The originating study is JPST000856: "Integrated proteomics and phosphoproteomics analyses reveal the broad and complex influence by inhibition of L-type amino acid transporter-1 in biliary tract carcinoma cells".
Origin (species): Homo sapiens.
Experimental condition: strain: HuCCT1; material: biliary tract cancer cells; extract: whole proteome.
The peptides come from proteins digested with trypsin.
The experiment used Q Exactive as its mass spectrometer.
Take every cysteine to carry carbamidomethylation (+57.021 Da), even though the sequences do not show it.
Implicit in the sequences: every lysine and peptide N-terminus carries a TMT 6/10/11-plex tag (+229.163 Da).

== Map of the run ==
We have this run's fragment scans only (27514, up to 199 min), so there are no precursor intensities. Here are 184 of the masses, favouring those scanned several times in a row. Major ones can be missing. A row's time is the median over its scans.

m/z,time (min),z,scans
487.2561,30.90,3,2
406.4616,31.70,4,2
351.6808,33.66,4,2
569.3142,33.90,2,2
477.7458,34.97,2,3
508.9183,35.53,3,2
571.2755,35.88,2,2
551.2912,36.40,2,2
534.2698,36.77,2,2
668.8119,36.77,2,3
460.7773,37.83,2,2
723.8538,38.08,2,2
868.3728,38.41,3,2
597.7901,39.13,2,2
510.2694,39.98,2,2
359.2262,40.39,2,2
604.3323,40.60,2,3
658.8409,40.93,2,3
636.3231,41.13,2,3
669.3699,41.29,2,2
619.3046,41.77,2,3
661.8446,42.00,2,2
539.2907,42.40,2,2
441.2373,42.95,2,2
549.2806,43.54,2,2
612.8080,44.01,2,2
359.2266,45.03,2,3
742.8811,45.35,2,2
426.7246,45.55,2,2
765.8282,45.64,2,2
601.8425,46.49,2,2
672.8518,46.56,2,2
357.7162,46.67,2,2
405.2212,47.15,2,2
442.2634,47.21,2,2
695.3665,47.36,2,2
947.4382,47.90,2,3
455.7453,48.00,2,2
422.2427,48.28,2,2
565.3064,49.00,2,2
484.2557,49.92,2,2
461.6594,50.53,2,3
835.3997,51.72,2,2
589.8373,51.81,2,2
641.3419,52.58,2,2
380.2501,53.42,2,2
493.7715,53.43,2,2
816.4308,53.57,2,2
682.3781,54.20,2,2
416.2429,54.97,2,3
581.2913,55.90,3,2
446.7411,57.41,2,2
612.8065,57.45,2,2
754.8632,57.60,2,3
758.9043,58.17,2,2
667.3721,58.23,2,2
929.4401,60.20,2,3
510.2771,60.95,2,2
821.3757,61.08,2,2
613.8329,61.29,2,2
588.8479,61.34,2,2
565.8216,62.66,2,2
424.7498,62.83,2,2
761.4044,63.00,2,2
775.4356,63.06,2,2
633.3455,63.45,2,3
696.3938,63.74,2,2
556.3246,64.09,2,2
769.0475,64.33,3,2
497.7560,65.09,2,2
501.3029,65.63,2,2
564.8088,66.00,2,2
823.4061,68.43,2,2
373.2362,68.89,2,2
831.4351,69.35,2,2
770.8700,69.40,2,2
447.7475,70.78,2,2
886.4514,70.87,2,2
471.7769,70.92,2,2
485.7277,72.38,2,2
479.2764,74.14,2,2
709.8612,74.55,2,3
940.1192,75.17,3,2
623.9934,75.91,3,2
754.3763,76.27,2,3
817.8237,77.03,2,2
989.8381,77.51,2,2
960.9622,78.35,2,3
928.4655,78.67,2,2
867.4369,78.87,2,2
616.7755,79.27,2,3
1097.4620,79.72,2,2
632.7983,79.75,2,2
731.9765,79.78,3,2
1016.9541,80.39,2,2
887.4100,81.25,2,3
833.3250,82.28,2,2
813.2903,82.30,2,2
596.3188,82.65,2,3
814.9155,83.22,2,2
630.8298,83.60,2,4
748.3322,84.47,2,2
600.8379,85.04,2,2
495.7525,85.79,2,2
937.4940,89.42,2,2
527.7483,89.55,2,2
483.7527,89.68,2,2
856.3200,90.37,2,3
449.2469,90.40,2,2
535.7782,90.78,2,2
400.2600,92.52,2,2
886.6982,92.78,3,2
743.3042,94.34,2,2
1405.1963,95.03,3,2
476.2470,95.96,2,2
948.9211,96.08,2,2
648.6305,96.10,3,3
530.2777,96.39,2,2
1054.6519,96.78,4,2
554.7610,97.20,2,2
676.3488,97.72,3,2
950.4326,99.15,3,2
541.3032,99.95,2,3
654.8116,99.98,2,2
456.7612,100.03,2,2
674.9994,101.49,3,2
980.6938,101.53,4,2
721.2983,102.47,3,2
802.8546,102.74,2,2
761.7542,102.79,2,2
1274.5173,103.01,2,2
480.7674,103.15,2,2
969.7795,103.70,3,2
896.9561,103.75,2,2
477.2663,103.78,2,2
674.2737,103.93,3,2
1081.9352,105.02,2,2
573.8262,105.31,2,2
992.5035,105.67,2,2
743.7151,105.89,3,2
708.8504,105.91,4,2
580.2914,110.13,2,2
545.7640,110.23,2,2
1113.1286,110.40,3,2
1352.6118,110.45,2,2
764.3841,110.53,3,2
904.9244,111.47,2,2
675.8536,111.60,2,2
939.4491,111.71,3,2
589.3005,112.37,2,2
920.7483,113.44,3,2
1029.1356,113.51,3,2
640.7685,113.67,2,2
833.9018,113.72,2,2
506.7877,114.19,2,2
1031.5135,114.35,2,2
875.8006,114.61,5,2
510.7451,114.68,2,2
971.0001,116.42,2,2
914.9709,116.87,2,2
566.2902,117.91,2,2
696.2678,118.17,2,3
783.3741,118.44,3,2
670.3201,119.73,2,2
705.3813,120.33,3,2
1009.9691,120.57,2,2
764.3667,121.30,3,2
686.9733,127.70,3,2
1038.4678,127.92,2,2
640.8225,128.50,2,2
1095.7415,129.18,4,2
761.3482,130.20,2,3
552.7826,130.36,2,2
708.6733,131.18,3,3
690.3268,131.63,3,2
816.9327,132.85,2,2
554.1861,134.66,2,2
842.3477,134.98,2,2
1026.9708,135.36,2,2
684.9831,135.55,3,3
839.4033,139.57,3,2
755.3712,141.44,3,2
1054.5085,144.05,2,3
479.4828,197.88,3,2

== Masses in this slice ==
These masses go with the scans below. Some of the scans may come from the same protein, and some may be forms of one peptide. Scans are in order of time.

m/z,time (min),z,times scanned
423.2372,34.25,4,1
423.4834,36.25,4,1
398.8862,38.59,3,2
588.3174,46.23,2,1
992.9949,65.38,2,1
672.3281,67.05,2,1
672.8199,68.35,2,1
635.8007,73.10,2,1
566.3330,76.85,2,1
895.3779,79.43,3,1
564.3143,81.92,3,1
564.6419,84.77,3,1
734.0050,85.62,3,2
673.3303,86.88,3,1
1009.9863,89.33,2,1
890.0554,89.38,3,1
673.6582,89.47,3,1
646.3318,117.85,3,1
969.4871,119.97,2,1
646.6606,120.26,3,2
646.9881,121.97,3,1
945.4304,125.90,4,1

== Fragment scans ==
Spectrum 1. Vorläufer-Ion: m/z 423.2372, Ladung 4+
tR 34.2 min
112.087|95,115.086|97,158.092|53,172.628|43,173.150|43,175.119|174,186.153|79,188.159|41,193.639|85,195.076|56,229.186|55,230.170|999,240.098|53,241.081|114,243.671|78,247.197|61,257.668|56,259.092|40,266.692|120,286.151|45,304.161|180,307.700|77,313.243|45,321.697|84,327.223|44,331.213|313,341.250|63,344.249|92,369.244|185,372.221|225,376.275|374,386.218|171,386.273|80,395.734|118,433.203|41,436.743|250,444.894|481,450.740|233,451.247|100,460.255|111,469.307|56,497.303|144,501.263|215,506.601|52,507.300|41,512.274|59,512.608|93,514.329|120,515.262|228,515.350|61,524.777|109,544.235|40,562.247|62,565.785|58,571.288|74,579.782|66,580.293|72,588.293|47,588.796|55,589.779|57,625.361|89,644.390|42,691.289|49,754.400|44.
Peak labels:
112.087	Imm-R-NH3
193.639	b1(2+)
230.170	tag ion
257.668	b2(2+)
266.692	y2(2+)
321.697	b3(2+)
331.213	y3(2+)
376.275	y1
386.218	b4(2+)
386.273	b1
395.734	y4(2+)
450.740	b5(2+)
451.247	y5-H2O(2+)
460.255	y5(2+)
497.303	b2-NH3
514.329	b2
515.262	b6(2+)
515.350	y2-NH3
524.777	y6(2+)
544.235	int EEER
579.782	b7(2+)
580.293	y7-NH3(2+)
625.361	b3-NH3
644.390	y3-NH3
754.400	b4-NH3
Sequence: RQQEEEERK (0.99)

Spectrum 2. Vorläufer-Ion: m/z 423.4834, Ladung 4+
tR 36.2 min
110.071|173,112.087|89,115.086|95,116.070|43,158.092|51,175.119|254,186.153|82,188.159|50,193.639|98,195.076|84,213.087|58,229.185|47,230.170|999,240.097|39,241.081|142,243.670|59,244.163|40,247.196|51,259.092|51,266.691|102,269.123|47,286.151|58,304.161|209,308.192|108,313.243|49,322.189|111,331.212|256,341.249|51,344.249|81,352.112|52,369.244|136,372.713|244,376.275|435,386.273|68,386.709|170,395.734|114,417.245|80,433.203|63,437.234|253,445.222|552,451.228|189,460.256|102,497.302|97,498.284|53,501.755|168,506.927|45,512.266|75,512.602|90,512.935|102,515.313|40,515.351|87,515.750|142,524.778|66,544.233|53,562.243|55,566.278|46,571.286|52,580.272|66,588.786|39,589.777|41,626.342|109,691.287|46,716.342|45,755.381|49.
Relative to scan 1, the neutral mass is about 0.98 Da heavier. Shared peaks include that scan's b1, b1(2+), y1, y2(2+), y3(2+), y4(2+), y5(2+) and y6(2+). Moved by the same mass, divided by the ion's charge: that scan's b2 to 515.313, b3(2+) to 322.189, b4(2+) to 386.709, b5(2+) to 451.228, b6(2+) to 515.750.
Peak labels:
112.087	Imm-R-NH3
193.639	b1(2+)
230.170	tag ion
266.691	y2(2+)
322.189	b3(2+)
331.212	y3(2+)
376.275	y1
386.273	b1
386.709	b4(2+)
395.734	y4(2+)
451.228	b5(2+)
460.256	y5(2+)
497.302	b2-H2O
498.284	b2-NH3
515.313	b2
515.351	y2-NH3
515.750	b6(2+)
524.778	y6(2+)
544.233	int EEER
580.272	b7(2+)
626.342	b3-NH3
755.381	b4-NH3
Sequence: RQ(deam)QEEEERK (0.85); RQQ(deam)EEEERK (0.10)
The site of the modification is ambiguous.

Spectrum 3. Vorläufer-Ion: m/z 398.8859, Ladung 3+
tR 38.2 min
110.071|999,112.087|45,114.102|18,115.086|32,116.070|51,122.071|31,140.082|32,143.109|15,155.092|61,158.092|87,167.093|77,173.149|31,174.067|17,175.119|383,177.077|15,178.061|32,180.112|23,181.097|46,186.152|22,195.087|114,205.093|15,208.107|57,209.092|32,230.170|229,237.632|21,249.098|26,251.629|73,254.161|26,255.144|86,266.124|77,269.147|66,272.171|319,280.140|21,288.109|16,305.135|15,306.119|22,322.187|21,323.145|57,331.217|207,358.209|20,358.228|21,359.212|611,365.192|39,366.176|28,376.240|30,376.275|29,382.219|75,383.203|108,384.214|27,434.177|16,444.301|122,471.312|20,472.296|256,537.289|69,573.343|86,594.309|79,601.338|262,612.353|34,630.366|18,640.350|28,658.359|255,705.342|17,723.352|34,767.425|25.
Peak labels:
110.071	Imm-H
112.087	Imm-R-NH3
158.092	y1-NH3
167.093	int GH-CO
175.119	y1
195.087	int GH
230.170	tag ion
254.161	y2-H2O
255.144	y2-NH3
266.124	int HQ
269.147	y4(2+)
272.171	y2
323.145	int GHQ
331.217	a1
359.212	b1
382.219	y3-H2O
383.203	y3-NH3
444.301	a2
472.296	b2
537.289	y4
573.343	a3
594.309	y5
601.338	b3
630.366	a4
640.350	b4-H2O
658.359	b4
723.352	y6
Sequence: EIQ(deam)GHQPR (0.99)

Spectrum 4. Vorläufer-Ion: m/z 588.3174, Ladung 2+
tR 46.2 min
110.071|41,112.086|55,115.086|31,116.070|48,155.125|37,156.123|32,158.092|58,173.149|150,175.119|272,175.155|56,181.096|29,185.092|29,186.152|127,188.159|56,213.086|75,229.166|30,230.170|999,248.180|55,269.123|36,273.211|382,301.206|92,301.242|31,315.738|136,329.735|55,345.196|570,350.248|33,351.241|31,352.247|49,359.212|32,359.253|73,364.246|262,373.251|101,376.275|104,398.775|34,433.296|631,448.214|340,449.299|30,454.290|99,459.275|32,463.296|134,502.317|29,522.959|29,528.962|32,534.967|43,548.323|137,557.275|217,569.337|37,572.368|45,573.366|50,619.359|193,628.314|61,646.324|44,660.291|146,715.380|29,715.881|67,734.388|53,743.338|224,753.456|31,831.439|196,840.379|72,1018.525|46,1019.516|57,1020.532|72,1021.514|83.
Peak labels:
230.170	tag ion
345.196	b1
376.275	y1
433.296	y2
548.323	y3
557.275	b3
619.359	y4
628.314	b4
734.388	y5
743.338	b5
831.439	y6
Sequence: DPDAN(deam)GK (0.99)

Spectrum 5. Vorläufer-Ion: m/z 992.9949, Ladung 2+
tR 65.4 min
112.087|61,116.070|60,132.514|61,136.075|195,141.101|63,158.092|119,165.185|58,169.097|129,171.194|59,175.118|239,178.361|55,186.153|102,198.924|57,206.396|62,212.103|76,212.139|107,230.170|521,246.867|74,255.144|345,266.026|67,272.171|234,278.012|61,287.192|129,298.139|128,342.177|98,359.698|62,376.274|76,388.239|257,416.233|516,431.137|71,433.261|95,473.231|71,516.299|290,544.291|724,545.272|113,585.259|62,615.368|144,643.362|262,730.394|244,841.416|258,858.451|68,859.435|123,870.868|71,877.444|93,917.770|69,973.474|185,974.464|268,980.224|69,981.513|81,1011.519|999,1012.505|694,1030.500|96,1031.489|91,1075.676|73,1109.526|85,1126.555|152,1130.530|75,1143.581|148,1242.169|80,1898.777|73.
Peak labels:
112.087	Imm-R-NH3
141.101	int PA-CO
158.092	y1-NH3
169.097	int PA
175.118	y1
230.170	tag ion
255.144	y2-NH3
272.171	y2
287.192	b1
298.139	int PAE
342.177	y3-NH3
388.239	a2
416.233	b2
516.299	a3
544.291	b3
545.272	y5
615.368	a4
643.362	b4
730.394	b5
841.416	b6-H2O
859.435	b6
973.474	b7
1012.505	y10
1030.500	b8
1109.526	y11-NH3
1126.555	y11
1143.581	b9
Sequence: GEQVSQ(deam)NGLPAEQ(deam)GSPR (0.70); GEQVSQN(deam)GLPAEQ(deam)GSPR (0.20)
The site of the modification is ambiguous.

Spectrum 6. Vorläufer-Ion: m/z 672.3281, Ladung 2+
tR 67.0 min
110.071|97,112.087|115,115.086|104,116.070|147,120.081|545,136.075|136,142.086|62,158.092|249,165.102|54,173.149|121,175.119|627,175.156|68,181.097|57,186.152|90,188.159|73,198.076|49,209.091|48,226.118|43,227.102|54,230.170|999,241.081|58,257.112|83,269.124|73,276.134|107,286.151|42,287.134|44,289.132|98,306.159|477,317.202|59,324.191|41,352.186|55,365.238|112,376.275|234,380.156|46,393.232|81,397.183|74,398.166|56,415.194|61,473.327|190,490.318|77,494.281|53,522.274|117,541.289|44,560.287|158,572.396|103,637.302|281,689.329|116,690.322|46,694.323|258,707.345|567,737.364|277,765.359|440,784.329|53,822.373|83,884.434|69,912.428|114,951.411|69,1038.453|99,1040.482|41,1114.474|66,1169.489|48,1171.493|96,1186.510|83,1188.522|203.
Peak labels:
112.087	Imm-R-NH3
120.081	Imm-F
136.075	Imm-Y
158.092	y1-NH3
175.119	y1
230.170	tag ion
276.134	int FQ
286.151	y2-H2O
287.134	y2-NH3
365.238	a1
393.232	b1
415.194	y3-NH3
494.281	a2
522.274	b2
637.302	b3
689.329	y6-H2O
690.322	y6-NH3
694.323	b4
707.345	y6
737.364	a5
765.359	b5
822.373	y7
884.434	a6
912.428	b6
951.411	y8
1040.482	b7
Sequence: YEN(deam)GAFQER (0.99)

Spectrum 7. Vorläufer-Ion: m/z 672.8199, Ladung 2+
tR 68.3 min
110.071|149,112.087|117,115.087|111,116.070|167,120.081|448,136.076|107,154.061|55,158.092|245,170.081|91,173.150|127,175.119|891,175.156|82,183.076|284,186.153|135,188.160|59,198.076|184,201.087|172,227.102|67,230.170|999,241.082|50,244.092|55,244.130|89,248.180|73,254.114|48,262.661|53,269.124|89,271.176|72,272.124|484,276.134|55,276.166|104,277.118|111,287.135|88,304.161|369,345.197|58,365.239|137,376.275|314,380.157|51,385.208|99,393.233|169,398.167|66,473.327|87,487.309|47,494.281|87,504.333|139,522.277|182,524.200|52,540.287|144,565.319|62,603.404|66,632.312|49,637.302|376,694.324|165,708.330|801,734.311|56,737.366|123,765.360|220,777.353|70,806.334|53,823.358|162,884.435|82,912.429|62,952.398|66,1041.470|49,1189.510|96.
Against scan 6, the neutral mass is about 0.98 Da heavier. Shared peaks include that scan's b1, b2, b3, b4, b5, b6 and y1. Moved by the same mass: scan 6's b7 to 1041.470, y6 to 708.330, y7 to 823.358, y8 to 952.398.
Peak labels:
112.087	Imm-R-NH3
120.081	Imm-F
136.076	Imm-Y
158.092	y1-NH3
175.119	y1
230.170	tag ion
244.092	int N(deam)GA
276.134	int GAF
277.118	int FQ(deam)
287.135	y2-NH3
304.161	y2
365.239	a1
393.233	b1
494.281	a2
522.277	b2
637.302	b3
694.324	b4
708.330	y6
737.366	a5
765.360	b5
806.334	y7-NH3
823.358	y7
884.435	a6
912.429	b6
952.398	y8
1041.470	b7
Sequence: YEN(deam)GAFQ(deam)ER (0.99)

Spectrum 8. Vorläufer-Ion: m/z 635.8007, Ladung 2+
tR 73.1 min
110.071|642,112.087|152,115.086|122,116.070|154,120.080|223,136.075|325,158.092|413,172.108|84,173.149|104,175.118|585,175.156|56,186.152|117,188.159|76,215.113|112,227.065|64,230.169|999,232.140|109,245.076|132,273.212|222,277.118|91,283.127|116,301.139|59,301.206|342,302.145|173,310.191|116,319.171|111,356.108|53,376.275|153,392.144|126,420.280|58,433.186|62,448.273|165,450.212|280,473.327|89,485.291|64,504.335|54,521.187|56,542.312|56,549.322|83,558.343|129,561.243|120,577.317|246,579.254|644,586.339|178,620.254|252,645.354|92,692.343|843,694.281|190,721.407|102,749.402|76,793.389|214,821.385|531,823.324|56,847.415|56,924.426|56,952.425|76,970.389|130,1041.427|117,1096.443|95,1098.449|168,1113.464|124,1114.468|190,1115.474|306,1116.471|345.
Peak labels:
112.087	Imm-R-NH3
120.080	Imm-F
158.092	y1-NH3
175.118	y1
215.113	y2-NH3
227.065	int ED-H2O
230.169	tag ion
232.140	y2
245.076	int ED
273.212	a1
277.118	int FE
301.206	b1
302.145	y3-NH3
319.171	y3
392.144	int FED
420.280	a2
433.186	y4-NH3
448.273	b2
450.212	y4
521.187	int FEDE
549.322	a3
561.243	y5-H2O
577.317	b3
579.254	y5
692.343	b4
694.281	y6
793.389	a5
821.385	b5
823.324	y7
924.426	a6
952.425	b6
970.389	y8
Sequence: AFEDEMSGR (0.99)

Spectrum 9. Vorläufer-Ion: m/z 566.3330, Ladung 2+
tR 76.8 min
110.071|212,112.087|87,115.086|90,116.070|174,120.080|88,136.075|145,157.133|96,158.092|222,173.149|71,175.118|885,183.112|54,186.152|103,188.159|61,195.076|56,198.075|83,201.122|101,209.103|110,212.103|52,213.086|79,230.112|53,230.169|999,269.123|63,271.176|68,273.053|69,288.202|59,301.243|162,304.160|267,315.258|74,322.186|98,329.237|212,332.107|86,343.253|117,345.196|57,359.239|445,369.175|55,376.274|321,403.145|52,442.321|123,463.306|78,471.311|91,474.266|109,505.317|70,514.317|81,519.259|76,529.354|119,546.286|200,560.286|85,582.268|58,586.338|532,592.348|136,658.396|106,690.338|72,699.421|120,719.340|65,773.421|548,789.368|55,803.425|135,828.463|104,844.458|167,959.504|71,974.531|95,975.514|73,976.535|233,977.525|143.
Peak labels:
112.087	Imm-R-NH3
158.092	y1-NH3
175.118	y1
230.169	tag ion
271.176	y2-NH3
288.202	y2
301.243	a1
329.237	b1
332.107	int SED
359.239	y3
403.145	int SEDA
442.321	b2
474.266	y4
529.354	b3
658.396	b4
690.338	y6
773.421	b5
803.425	y7
844.458	b6
Sequence: VLSEDAIR (0.99)

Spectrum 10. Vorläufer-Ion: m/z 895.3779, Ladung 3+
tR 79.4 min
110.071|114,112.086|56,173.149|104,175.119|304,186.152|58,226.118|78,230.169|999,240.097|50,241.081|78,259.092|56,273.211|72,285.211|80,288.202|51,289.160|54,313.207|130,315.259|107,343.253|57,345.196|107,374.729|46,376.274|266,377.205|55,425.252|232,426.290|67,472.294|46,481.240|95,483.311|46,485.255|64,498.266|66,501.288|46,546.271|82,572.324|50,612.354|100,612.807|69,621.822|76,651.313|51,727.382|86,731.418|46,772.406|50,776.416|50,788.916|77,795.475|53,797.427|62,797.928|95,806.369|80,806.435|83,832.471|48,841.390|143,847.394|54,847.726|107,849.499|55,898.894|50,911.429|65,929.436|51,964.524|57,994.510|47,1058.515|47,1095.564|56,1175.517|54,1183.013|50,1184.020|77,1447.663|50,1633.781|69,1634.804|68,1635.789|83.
Peak labels:
112.086	Imm-R-NH3
230.169	tag ion
374.729	y4(2+)
376.274	y1
377.205	b1
425.252	y5(2+)
426.290	b2-CH4SO
483.311	b3-CH4SO
612.354	b4-CH4SO
612.807	y8(2+)
727.382	b5-CH4SO
731.418	y4-NH3
806.369	y11(2+)
832.471	y5-NH3
849.499	y5
964.524	y6
1095.564	y7
Sequence: M(ox)LGEDS(ph)DEEEEMDTSERK (0.90)

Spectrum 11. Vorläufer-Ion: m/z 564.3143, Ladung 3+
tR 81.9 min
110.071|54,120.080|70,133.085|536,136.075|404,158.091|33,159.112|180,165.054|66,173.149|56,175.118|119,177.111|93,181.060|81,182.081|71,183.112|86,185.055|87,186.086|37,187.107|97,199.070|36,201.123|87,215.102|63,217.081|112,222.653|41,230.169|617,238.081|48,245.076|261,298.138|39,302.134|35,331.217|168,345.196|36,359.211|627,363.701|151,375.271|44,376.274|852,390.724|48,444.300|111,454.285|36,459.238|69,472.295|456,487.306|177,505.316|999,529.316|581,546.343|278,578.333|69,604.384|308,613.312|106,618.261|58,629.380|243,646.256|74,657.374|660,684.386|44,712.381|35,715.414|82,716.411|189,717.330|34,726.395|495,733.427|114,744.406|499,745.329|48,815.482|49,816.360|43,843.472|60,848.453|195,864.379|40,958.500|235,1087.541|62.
Peak labels:
158.091	int GQ-CO
159.112	int SV-CO
186.086	int GQ
187.107	int SV
215.102	int VD
217.081	int DE-CO
230.169	tag ion
245.076	int DE
302.134	int SVD
331.217	a1
359.211	b1
376.274	y1
444.300	a2
454.285	b2-H2O
472.295	b2
487.306	y2-H2O
505.316	y2
529.316	b3
604.384	y3
629.380	a4
657.374	b4
715.414	y4-H2O
716.411	a5
726.395	b5-H2O
733.427	y4
744.406	b5
815.482	a6
843.472	b6
848.453	y5
958.500	b7
1087.541	b8
Sequence: EIGQSVDEVEK (0.99)

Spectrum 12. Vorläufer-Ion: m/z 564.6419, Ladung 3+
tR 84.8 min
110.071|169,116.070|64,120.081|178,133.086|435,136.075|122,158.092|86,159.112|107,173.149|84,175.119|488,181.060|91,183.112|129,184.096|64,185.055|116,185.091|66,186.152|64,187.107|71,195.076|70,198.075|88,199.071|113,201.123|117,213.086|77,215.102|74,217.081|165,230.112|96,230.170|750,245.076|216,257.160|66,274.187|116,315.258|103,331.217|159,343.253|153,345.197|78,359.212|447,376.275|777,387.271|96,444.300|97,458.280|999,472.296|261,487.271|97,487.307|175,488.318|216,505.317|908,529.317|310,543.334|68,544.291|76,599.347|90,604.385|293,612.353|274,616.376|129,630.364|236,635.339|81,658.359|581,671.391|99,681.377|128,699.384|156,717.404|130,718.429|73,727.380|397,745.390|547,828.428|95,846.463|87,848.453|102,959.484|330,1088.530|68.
Against scan 11, the neutral mass is about 0.98 Da heavier. Recurring here: scan 11's b1, b2, b3, y1, y2, y3 and y5. Moved by the same mass: scan 11's b4 to 658.359, b5 to 745.390, b7 to 959.484, b8 to 1088.530.
Peak labels:
159.112	int SV-CO
187.107	int SV
199.071	int Q(deam)S-H2O
215.102	int VD
217.081	int Q(deam)S
230.170	tag ion
245.076	int DE
331.217	a1
359.212	b1
376.275	y1
444.300	a2
472.296	b2
487.307	y2-H2O
505.317	y2
529.317	b3
604.385	y3
630.364	a4
658.359	b4
727.380	b5-H2O
745.390	b5
848.453	y5
959.484	b7
1088.530	b8
Sequence: EIGQ(deam)SVDEVEK (0.99)

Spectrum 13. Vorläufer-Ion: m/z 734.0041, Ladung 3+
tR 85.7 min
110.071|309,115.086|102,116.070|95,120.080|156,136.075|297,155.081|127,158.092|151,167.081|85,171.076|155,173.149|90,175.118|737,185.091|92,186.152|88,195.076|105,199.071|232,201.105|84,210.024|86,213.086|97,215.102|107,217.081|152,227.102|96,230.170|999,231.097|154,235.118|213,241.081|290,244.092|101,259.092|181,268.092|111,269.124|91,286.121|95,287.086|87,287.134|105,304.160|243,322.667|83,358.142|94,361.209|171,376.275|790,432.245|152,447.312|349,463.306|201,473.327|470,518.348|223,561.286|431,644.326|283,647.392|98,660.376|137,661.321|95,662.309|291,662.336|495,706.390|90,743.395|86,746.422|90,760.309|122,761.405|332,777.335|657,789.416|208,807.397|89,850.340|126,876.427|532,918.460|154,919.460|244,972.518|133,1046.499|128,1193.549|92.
Peak labels:
158.092	y1-NH3
175.118	y1
230.170	tag ion
244.092	int N(deam)GA
287.134	y2-NH3
304.160	y2
361.209	b1
432.245	b2
561.286	b3
644.326	b4-H2O
662.309	y6
662.336	b4
743.395	b5-H2O
760.309	y7-NH3
761.405	b5
777.335	y7
876.427	b6
1046.499	b8-H2O
1193.549	b9
Sequence: MAETVDTSEMVN(deam)GATEQ(deam)R (0.98)

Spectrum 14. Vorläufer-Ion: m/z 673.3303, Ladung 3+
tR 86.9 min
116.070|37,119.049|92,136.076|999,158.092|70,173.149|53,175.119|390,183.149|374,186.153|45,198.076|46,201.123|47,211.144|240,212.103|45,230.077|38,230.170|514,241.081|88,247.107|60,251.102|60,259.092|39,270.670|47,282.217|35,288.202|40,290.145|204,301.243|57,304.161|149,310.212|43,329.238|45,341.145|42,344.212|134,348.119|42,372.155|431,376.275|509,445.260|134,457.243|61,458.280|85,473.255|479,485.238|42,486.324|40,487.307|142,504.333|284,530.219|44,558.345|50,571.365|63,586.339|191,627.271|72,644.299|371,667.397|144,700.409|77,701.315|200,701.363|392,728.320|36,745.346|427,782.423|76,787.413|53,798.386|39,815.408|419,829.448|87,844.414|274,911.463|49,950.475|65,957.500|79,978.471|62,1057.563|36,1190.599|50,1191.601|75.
Peak labels:
136.076	Imm-Y
230.077	int DN
230.170	tag ion
241.081	int EE-H2O
259.092	int EE
344.212	b1
376.275	y1
445.260	a2
473.255	b2
486.324	y2-H2O
487.307	y2-NH3
504.333	y2
558.345	a3
586.339	b3
667.397	y3
701.363	b4
782.423	y4
787.413	a5
798.386	b5-NH3
815.408	b5
911.463	y5
950.475	a6
978.471	b6
Sequence: NEIDNYEEDYQK (0.99)

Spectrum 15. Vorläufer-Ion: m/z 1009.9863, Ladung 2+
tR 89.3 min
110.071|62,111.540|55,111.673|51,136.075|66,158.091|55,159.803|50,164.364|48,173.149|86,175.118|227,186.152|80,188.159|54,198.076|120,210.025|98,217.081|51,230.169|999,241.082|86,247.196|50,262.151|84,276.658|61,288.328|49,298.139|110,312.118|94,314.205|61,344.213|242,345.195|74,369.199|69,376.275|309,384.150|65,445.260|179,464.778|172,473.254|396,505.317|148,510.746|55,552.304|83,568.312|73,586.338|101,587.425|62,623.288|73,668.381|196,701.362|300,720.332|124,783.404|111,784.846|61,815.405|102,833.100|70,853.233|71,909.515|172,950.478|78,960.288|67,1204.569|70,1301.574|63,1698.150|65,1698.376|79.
Against scan 14, this peptide measures about 0.99 Da heavier. The peaks in common include scan 14's b1, b2, b3, b4, b5 and y1. Shifted by that mass: that scan's y2 to 505.317, y3 to 668.381, y4 to 783.404.
Peak labels:
136.075	Imm-Y
230.169	tag ion
344.213	b1
376.275	y1
445.260	a2
473.254	b2
505.317	y2
586.338	b3
668.381	y3
701.362	b4
783.404	y4
815.405	b5
1204.569	y7
1301.574	y8-NH3
Sequence: NEIDNYEEDYQ(deam)K (0.99)

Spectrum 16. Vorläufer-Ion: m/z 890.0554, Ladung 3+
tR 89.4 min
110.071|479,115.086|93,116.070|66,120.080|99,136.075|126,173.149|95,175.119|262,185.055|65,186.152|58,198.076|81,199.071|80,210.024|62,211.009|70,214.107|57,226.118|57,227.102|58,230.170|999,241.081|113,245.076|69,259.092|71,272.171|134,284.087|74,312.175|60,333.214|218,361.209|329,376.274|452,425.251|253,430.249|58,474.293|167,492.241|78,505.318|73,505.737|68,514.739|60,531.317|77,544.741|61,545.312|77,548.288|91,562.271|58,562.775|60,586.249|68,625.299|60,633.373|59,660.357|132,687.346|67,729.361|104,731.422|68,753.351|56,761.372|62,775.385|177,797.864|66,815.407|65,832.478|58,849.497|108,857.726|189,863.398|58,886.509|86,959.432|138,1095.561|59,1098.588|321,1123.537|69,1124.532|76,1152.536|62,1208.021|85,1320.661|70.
Against scan 10, this peptide measures about 15.97 Da lighter. Shared peaks include that scan's y1, y5, y5(2+) and y7.
Peak labels:
230.170	tag ion
333.214	a1
361.209	b1
376.274	y1
425.251	y5(2+)
474.293	b2
531.317	b3
548.288	y7(2+)
660.357	b4
731.422	y4-NH3
775.385	b5
797.864	y11-NH3(2+)
832.478	y5-NH3
849.497	y5
959.432	b7-H3PO4
1095.561	y7
Sequence: MLGEDS(ph)DEEEEMDTSERK (0.98)

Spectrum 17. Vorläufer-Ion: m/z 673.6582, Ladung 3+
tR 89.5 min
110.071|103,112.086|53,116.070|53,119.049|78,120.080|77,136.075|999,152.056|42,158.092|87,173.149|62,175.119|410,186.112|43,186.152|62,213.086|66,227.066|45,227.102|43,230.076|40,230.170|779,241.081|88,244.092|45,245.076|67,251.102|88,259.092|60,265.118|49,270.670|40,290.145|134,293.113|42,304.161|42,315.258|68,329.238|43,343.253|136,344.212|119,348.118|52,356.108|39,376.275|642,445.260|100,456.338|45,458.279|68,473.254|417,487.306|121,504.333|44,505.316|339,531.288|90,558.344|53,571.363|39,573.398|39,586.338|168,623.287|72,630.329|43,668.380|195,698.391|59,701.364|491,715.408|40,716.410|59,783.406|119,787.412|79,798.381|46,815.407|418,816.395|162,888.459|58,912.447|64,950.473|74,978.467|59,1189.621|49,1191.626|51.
The same neutral mass as scan 15, in a different charge state and at about the same time. Shared peaks include scan 15's b2, b3, b4, b5, y1, y2, y3 and y4.
Peak labels:
136.075	Imm-Y
227.066	int ED-H2O
230.076	int DN
230.170	tag ion
241.081	int EE-H2O
245.076	int ED
259.092	int EE
265.118	int YE-CO
293.113	int YE
344.212	b1
376.275	y1
445.260	a2
473.254	b2
487.306	y2-H2O
505.316	y2
558.344	a3
586.338	b3
668.380	y3
701.364	b4
783.406	y4
787.412	a5
798.381	b5-NH3
815.407	b5
912.447	y5
950.473	a6
978.467	b6
Sequence: NEIDNYEEDYQ(deam)K (0.98)

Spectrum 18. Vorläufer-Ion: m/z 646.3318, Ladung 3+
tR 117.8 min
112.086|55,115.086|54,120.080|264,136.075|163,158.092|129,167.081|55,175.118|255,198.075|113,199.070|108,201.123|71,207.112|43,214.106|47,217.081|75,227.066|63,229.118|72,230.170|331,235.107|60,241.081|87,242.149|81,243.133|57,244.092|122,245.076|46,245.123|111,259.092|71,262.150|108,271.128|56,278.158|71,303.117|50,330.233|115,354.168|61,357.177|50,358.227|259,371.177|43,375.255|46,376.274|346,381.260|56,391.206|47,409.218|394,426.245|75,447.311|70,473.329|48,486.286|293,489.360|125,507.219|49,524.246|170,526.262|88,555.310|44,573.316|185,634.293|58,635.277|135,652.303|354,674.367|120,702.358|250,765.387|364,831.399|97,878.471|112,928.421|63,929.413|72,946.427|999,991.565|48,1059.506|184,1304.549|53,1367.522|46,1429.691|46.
Peak labels:
112.086	Imm-R-NH3
120.080	Imm-F
158.092	y1-NH3
175.118	y1
199.070	int SE-H2O
201.123	int DL-CO
207.112	int FS-CO
217.081	int SE
227.066	int ED-H2O
229.118	int DL
230.170	tag ion
235.107	int FS
241.081	int EE-H2O
242.149	int LQ
244.092	int QD
245.076	int ED
245.123	y2-NH3
259.092	int EE
262.150	y2
330.233	a1
357.177	int LQD
358.227	b1
391.206	y3-H2O
409.218	y3
486.286	b2
507.219	y4-NH3
524.246	y4
555.310	b3-H2O
573.316	b3
634.293	y5-H2O
635.277	y5-NH3
652.303	y5
674.367	a4
702.358	b4
765.387	y6
831.399	b5
878.471	y7
928.421	b6-H2O
946.427	b6
1059.506	b7
Sequence: QQSEEDLLLQDFSR (0.99)

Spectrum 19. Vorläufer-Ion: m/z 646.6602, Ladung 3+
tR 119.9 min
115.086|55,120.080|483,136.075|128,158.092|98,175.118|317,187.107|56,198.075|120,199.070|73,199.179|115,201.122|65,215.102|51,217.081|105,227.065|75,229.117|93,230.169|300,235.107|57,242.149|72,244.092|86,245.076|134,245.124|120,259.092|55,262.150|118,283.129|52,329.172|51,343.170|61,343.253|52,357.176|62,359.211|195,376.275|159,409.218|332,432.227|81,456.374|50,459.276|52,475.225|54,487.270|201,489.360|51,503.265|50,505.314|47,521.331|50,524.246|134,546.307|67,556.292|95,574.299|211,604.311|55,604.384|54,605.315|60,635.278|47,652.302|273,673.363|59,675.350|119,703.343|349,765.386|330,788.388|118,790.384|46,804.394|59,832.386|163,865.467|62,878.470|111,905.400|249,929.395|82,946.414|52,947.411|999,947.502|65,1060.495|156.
Compared with scan 18, this peptide measures about 0.99 Da heavier. The peaks in common include scan 18's y1, y2, y3, y4, y5, y6 and y7. Shifted by that mass: that scan's b1 to 359.211, b2 to 487.270, b3 to 574.299, b4 to 703.343, b5 to 832.386.
Peak labels:
120.080	Imm-F
158.092	y1-NH3
175.118	y1
199.070	int SE-H2O
201.122	int DL-CO
217.081	int SE
227.065	int ED-H2O
229.117	int DL
230.169	tag ion
235.107	int FS
242.149	int LQ
244.092	int QD
245.076	int ED
245.124	y2-NH3
259.092	int EE
262.150	y2
357.176	int LQD
359.211	b1
409.218	y3
459.276	a2
487.270	b2
524.246	y4
546.307	a3
556.292	b3-H2O
574.299	b3
635.278	y5-NH3
652.302	y5
675.350	a4
703.343	b4
765.386	y6
790.384	y13(2+)
804.394	a5
832.386	b5
878.470	y7
929.395	b6-H2O
947.411	b6
1060.495	b7
Sequence: Q(deam)QSEEDLLLQDFSR (0.98)

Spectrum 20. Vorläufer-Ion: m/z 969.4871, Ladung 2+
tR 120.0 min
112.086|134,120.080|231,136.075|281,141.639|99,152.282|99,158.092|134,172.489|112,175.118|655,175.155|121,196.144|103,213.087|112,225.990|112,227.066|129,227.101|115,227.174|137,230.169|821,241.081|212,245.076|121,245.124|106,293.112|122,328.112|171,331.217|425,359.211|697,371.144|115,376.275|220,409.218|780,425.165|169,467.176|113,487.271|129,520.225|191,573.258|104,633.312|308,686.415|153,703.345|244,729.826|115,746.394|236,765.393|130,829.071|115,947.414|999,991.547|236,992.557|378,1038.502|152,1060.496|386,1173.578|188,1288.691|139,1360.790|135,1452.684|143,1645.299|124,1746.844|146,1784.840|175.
The same neutral mass as scan 19, at another charge and at about the same time. The peaks in common include scan 19's b1, b2, b4, b6, b7, y1, y3 and y6.
Peak labels:
112.086	Imm-R-NH3
120.080	Imm-F
158.092	y1-NH3
175.118	y1
227.066	int ED-H2O
227.174	int LL
230.169	tag ion
245.076	int ED
245.124	y2-NH3
331.217	a1
359.211	b1
409.218	y3
487.271	b2
703.345	b4
765.393	y6
947.414	b6
991.547	y8
1060.496	b7
1173.578	b8
Sequence: Q(deam)QSEEDLLLQDFSR (0.98)

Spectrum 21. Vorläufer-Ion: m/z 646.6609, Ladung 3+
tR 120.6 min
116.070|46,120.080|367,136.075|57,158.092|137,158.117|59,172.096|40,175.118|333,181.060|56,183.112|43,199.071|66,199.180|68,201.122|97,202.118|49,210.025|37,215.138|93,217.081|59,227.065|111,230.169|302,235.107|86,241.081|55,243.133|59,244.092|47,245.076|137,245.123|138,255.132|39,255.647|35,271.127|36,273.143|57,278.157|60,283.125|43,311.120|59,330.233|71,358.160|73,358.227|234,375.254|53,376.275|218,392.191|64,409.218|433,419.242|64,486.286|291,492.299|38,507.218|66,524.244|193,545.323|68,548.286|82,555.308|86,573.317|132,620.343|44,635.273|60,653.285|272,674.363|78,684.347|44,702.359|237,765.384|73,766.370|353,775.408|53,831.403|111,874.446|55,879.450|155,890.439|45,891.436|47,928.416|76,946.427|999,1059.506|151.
The same precursor as scan 19. A modification may sit on another residue here, which would move the fragments between the two sites. Recurring here: scan 19's y1, y3 and y4.
Peak labels:
120.080	Imm-F
158.092	y1-NH3
175.118	y1
199.071	int SE-H2O
215.138	int LQ(deam)-CO
217.081	int SE
227.065	int ED-H2O
230.169	tag ion
235.107	int FS
243.133	int LQ(deam)
245.076	int ED
245.123	y2-NH3
330.233	a1
358.160	int EDL
358.227	b1
392.191	y3-NH3
409.218	y3
486.286	b2
507.218	y4-NH3
524.244	y4
545.323	a3
555.308	b3-H2O
573.317	b3
635.273	y5-H2O
653.285	y5
674.363	a4
684.347	b4-H2O
702.359	b4
766.370	y6
831.403	b5
879.450	y7
928.416	b6-H2O
946.427	b6
1059.506	b7
Sequence: QQSEEDLLLQ(deam)DFSR (0.99)

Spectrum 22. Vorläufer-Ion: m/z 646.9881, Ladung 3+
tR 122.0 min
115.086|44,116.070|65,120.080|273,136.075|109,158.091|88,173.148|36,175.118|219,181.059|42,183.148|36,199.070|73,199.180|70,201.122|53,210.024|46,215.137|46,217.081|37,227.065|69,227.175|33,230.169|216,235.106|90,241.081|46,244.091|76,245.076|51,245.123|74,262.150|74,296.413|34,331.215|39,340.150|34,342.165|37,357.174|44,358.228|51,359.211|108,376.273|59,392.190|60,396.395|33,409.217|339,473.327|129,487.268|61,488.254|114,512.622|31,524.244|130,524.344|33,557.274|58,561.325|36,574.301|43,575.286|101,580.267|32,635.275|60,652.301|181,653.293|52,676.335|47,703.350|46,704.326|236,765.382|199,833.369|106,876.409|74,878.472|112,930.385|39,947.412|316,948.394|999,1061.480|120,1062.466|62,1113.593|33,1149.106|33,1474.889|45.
Against scan 21, this peptide measures about 0.98 Da heavier. The peaks in common include scan 21's y1, y3 and y4. Moved by the same mass: scan 21's b1 to 359.211.
Peak labels:
120.080	Imm-F
158.091	y1-NH3
175.118	y1
199.070	int Q(deam)S-H2O
199.180	int LL-CO
217.081	int Q(deam)S
227.065	int ED-H2O
227.175	int LL
230.169	tag ion
235.106	int FS
244.091	int QD
245.076	int ED
245.123	y2-NH3
262.150	y2
331.215	a1
357.174	int LQD
359.211	b1
392.190	y3-NH3
409.217	y3
488.254	b2
524.244	y4
557.274	b3-H2O
575.286	b3
635.275	y5-NH3
652.301	y5
676.335	a4
704.326	b4
765.382	y6
833.369	b5
878.472	y7
930.385	b6-H2O
948.394	b6
1061.480	b7
Sequence: Q(deam)Q(deam)SEEDLLLQDFSR (0.98)

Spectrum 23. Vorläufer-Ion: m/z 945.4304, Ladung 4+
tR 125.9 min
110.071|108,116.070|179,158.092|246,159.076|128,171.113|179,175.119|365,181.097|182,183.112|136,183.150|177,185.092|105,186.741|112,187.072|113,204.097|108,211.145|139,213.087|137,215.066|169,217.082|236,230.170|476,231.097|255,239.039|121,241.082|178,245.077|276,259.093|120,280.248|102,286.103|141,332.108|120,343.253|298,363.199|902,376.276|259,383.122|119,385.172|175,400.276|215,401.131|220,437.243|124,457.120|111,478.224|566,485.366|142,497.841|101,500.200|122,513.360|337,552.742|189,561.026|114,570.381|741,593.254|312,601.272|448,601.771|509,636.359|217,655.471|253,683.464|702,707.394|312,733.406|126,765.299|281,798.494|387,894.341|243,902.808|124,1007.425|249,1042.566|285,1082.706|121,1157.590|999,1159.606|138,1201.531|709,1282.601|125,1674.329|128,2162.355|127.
Peak labels: no ion series assigned
Sequence: no peptide assigned

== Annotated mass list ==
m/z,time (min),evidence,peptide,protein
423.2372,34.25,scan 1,RQQEEEERK,SPTBN1
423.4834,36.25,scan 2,RQ(deam)QEEEERK (site uncertain),SPTBN1
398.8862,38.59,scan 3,EIQ(deam)GHQPR,SPTBN1
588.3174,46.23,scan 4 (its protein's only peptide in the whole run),DPDAN(deam)GK,NDUFA9 (rests on one peptide)
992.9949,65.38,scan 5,GEQVSQ(deam)NGLPAEQ(deam)GSPR (site uncertain),SPTBN1
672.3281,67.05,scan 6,YEN(deam)GAFQER,DTYMK
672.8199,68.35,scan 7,YEN(deam)GAFQ(deam)ER,DTYMK
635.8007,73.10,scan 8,AFEDEMSGR,SPTBN1
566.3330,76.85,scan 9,VLSEDAIR,DTYMK
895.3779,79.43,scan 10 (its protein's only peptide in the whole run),M(ox)LGEDS(ph)DEEEEMDTSERK,SLC4A1AP (rests on one peptide)
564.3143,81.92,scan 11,EIGQSVDEVEK,SPTBN1
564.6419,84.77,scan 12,EIGQ(deam)SVDEVEK,SPTBN1
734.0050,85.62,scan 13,MAETVDTSEMVN(deam)GATEQ(deam)R,SPTBN1
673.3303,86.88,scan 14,NEIDNYEEDYQK,SPTBN1
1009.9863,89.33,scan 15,NEIDNYEEDYQ(deam)K,SPTBN1
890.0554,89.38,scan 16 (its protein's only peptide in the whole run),MLGEDS(ph)DEEEEMDTSERK,SLC4A1AP (rests on one peptide)
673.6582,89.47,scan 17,NEIDNYEEDYQ(deam)K,SPTBN1
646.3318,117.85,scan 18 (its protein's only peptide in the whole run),QQSEEDLLLQDFSR,SSR3 (rests on one peptide)
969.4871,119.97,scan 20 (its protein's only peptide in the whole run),Q(deam)QSEEDLLLQDFSR,SSR3 (rests on one peptide)
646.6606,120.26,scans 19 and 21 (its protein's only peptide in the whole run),QQSEEDLLLQ(deam)DFSR,SSR3 (rests on one peptide)
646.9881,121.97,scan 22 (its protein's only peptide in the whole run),Q(deam)Q(deam)SEEDLLLQDFSR,SSR3 (rests on one peptide)
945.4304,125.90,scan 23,unknown,-

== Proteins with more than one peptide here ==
- Scans 1, 2, 3, 5, 8, 11, 12, 13, 14, 15 and 17: 7 peptides of Spectrin beta chain, non-erythrocytic 1 (SPTBN1, Q01082). These scans cover residues 682-690, 1109-1120, 1533-1540, 2044-2054, 2089-2097 and 2124-2158 of its 2364 residues.
- Scans 6, 7 and 9: 2 peptides of Thymidylate kinase (DTYMK, P23919). These scans cover residues 151-159 and 193-200 of its 212 residues.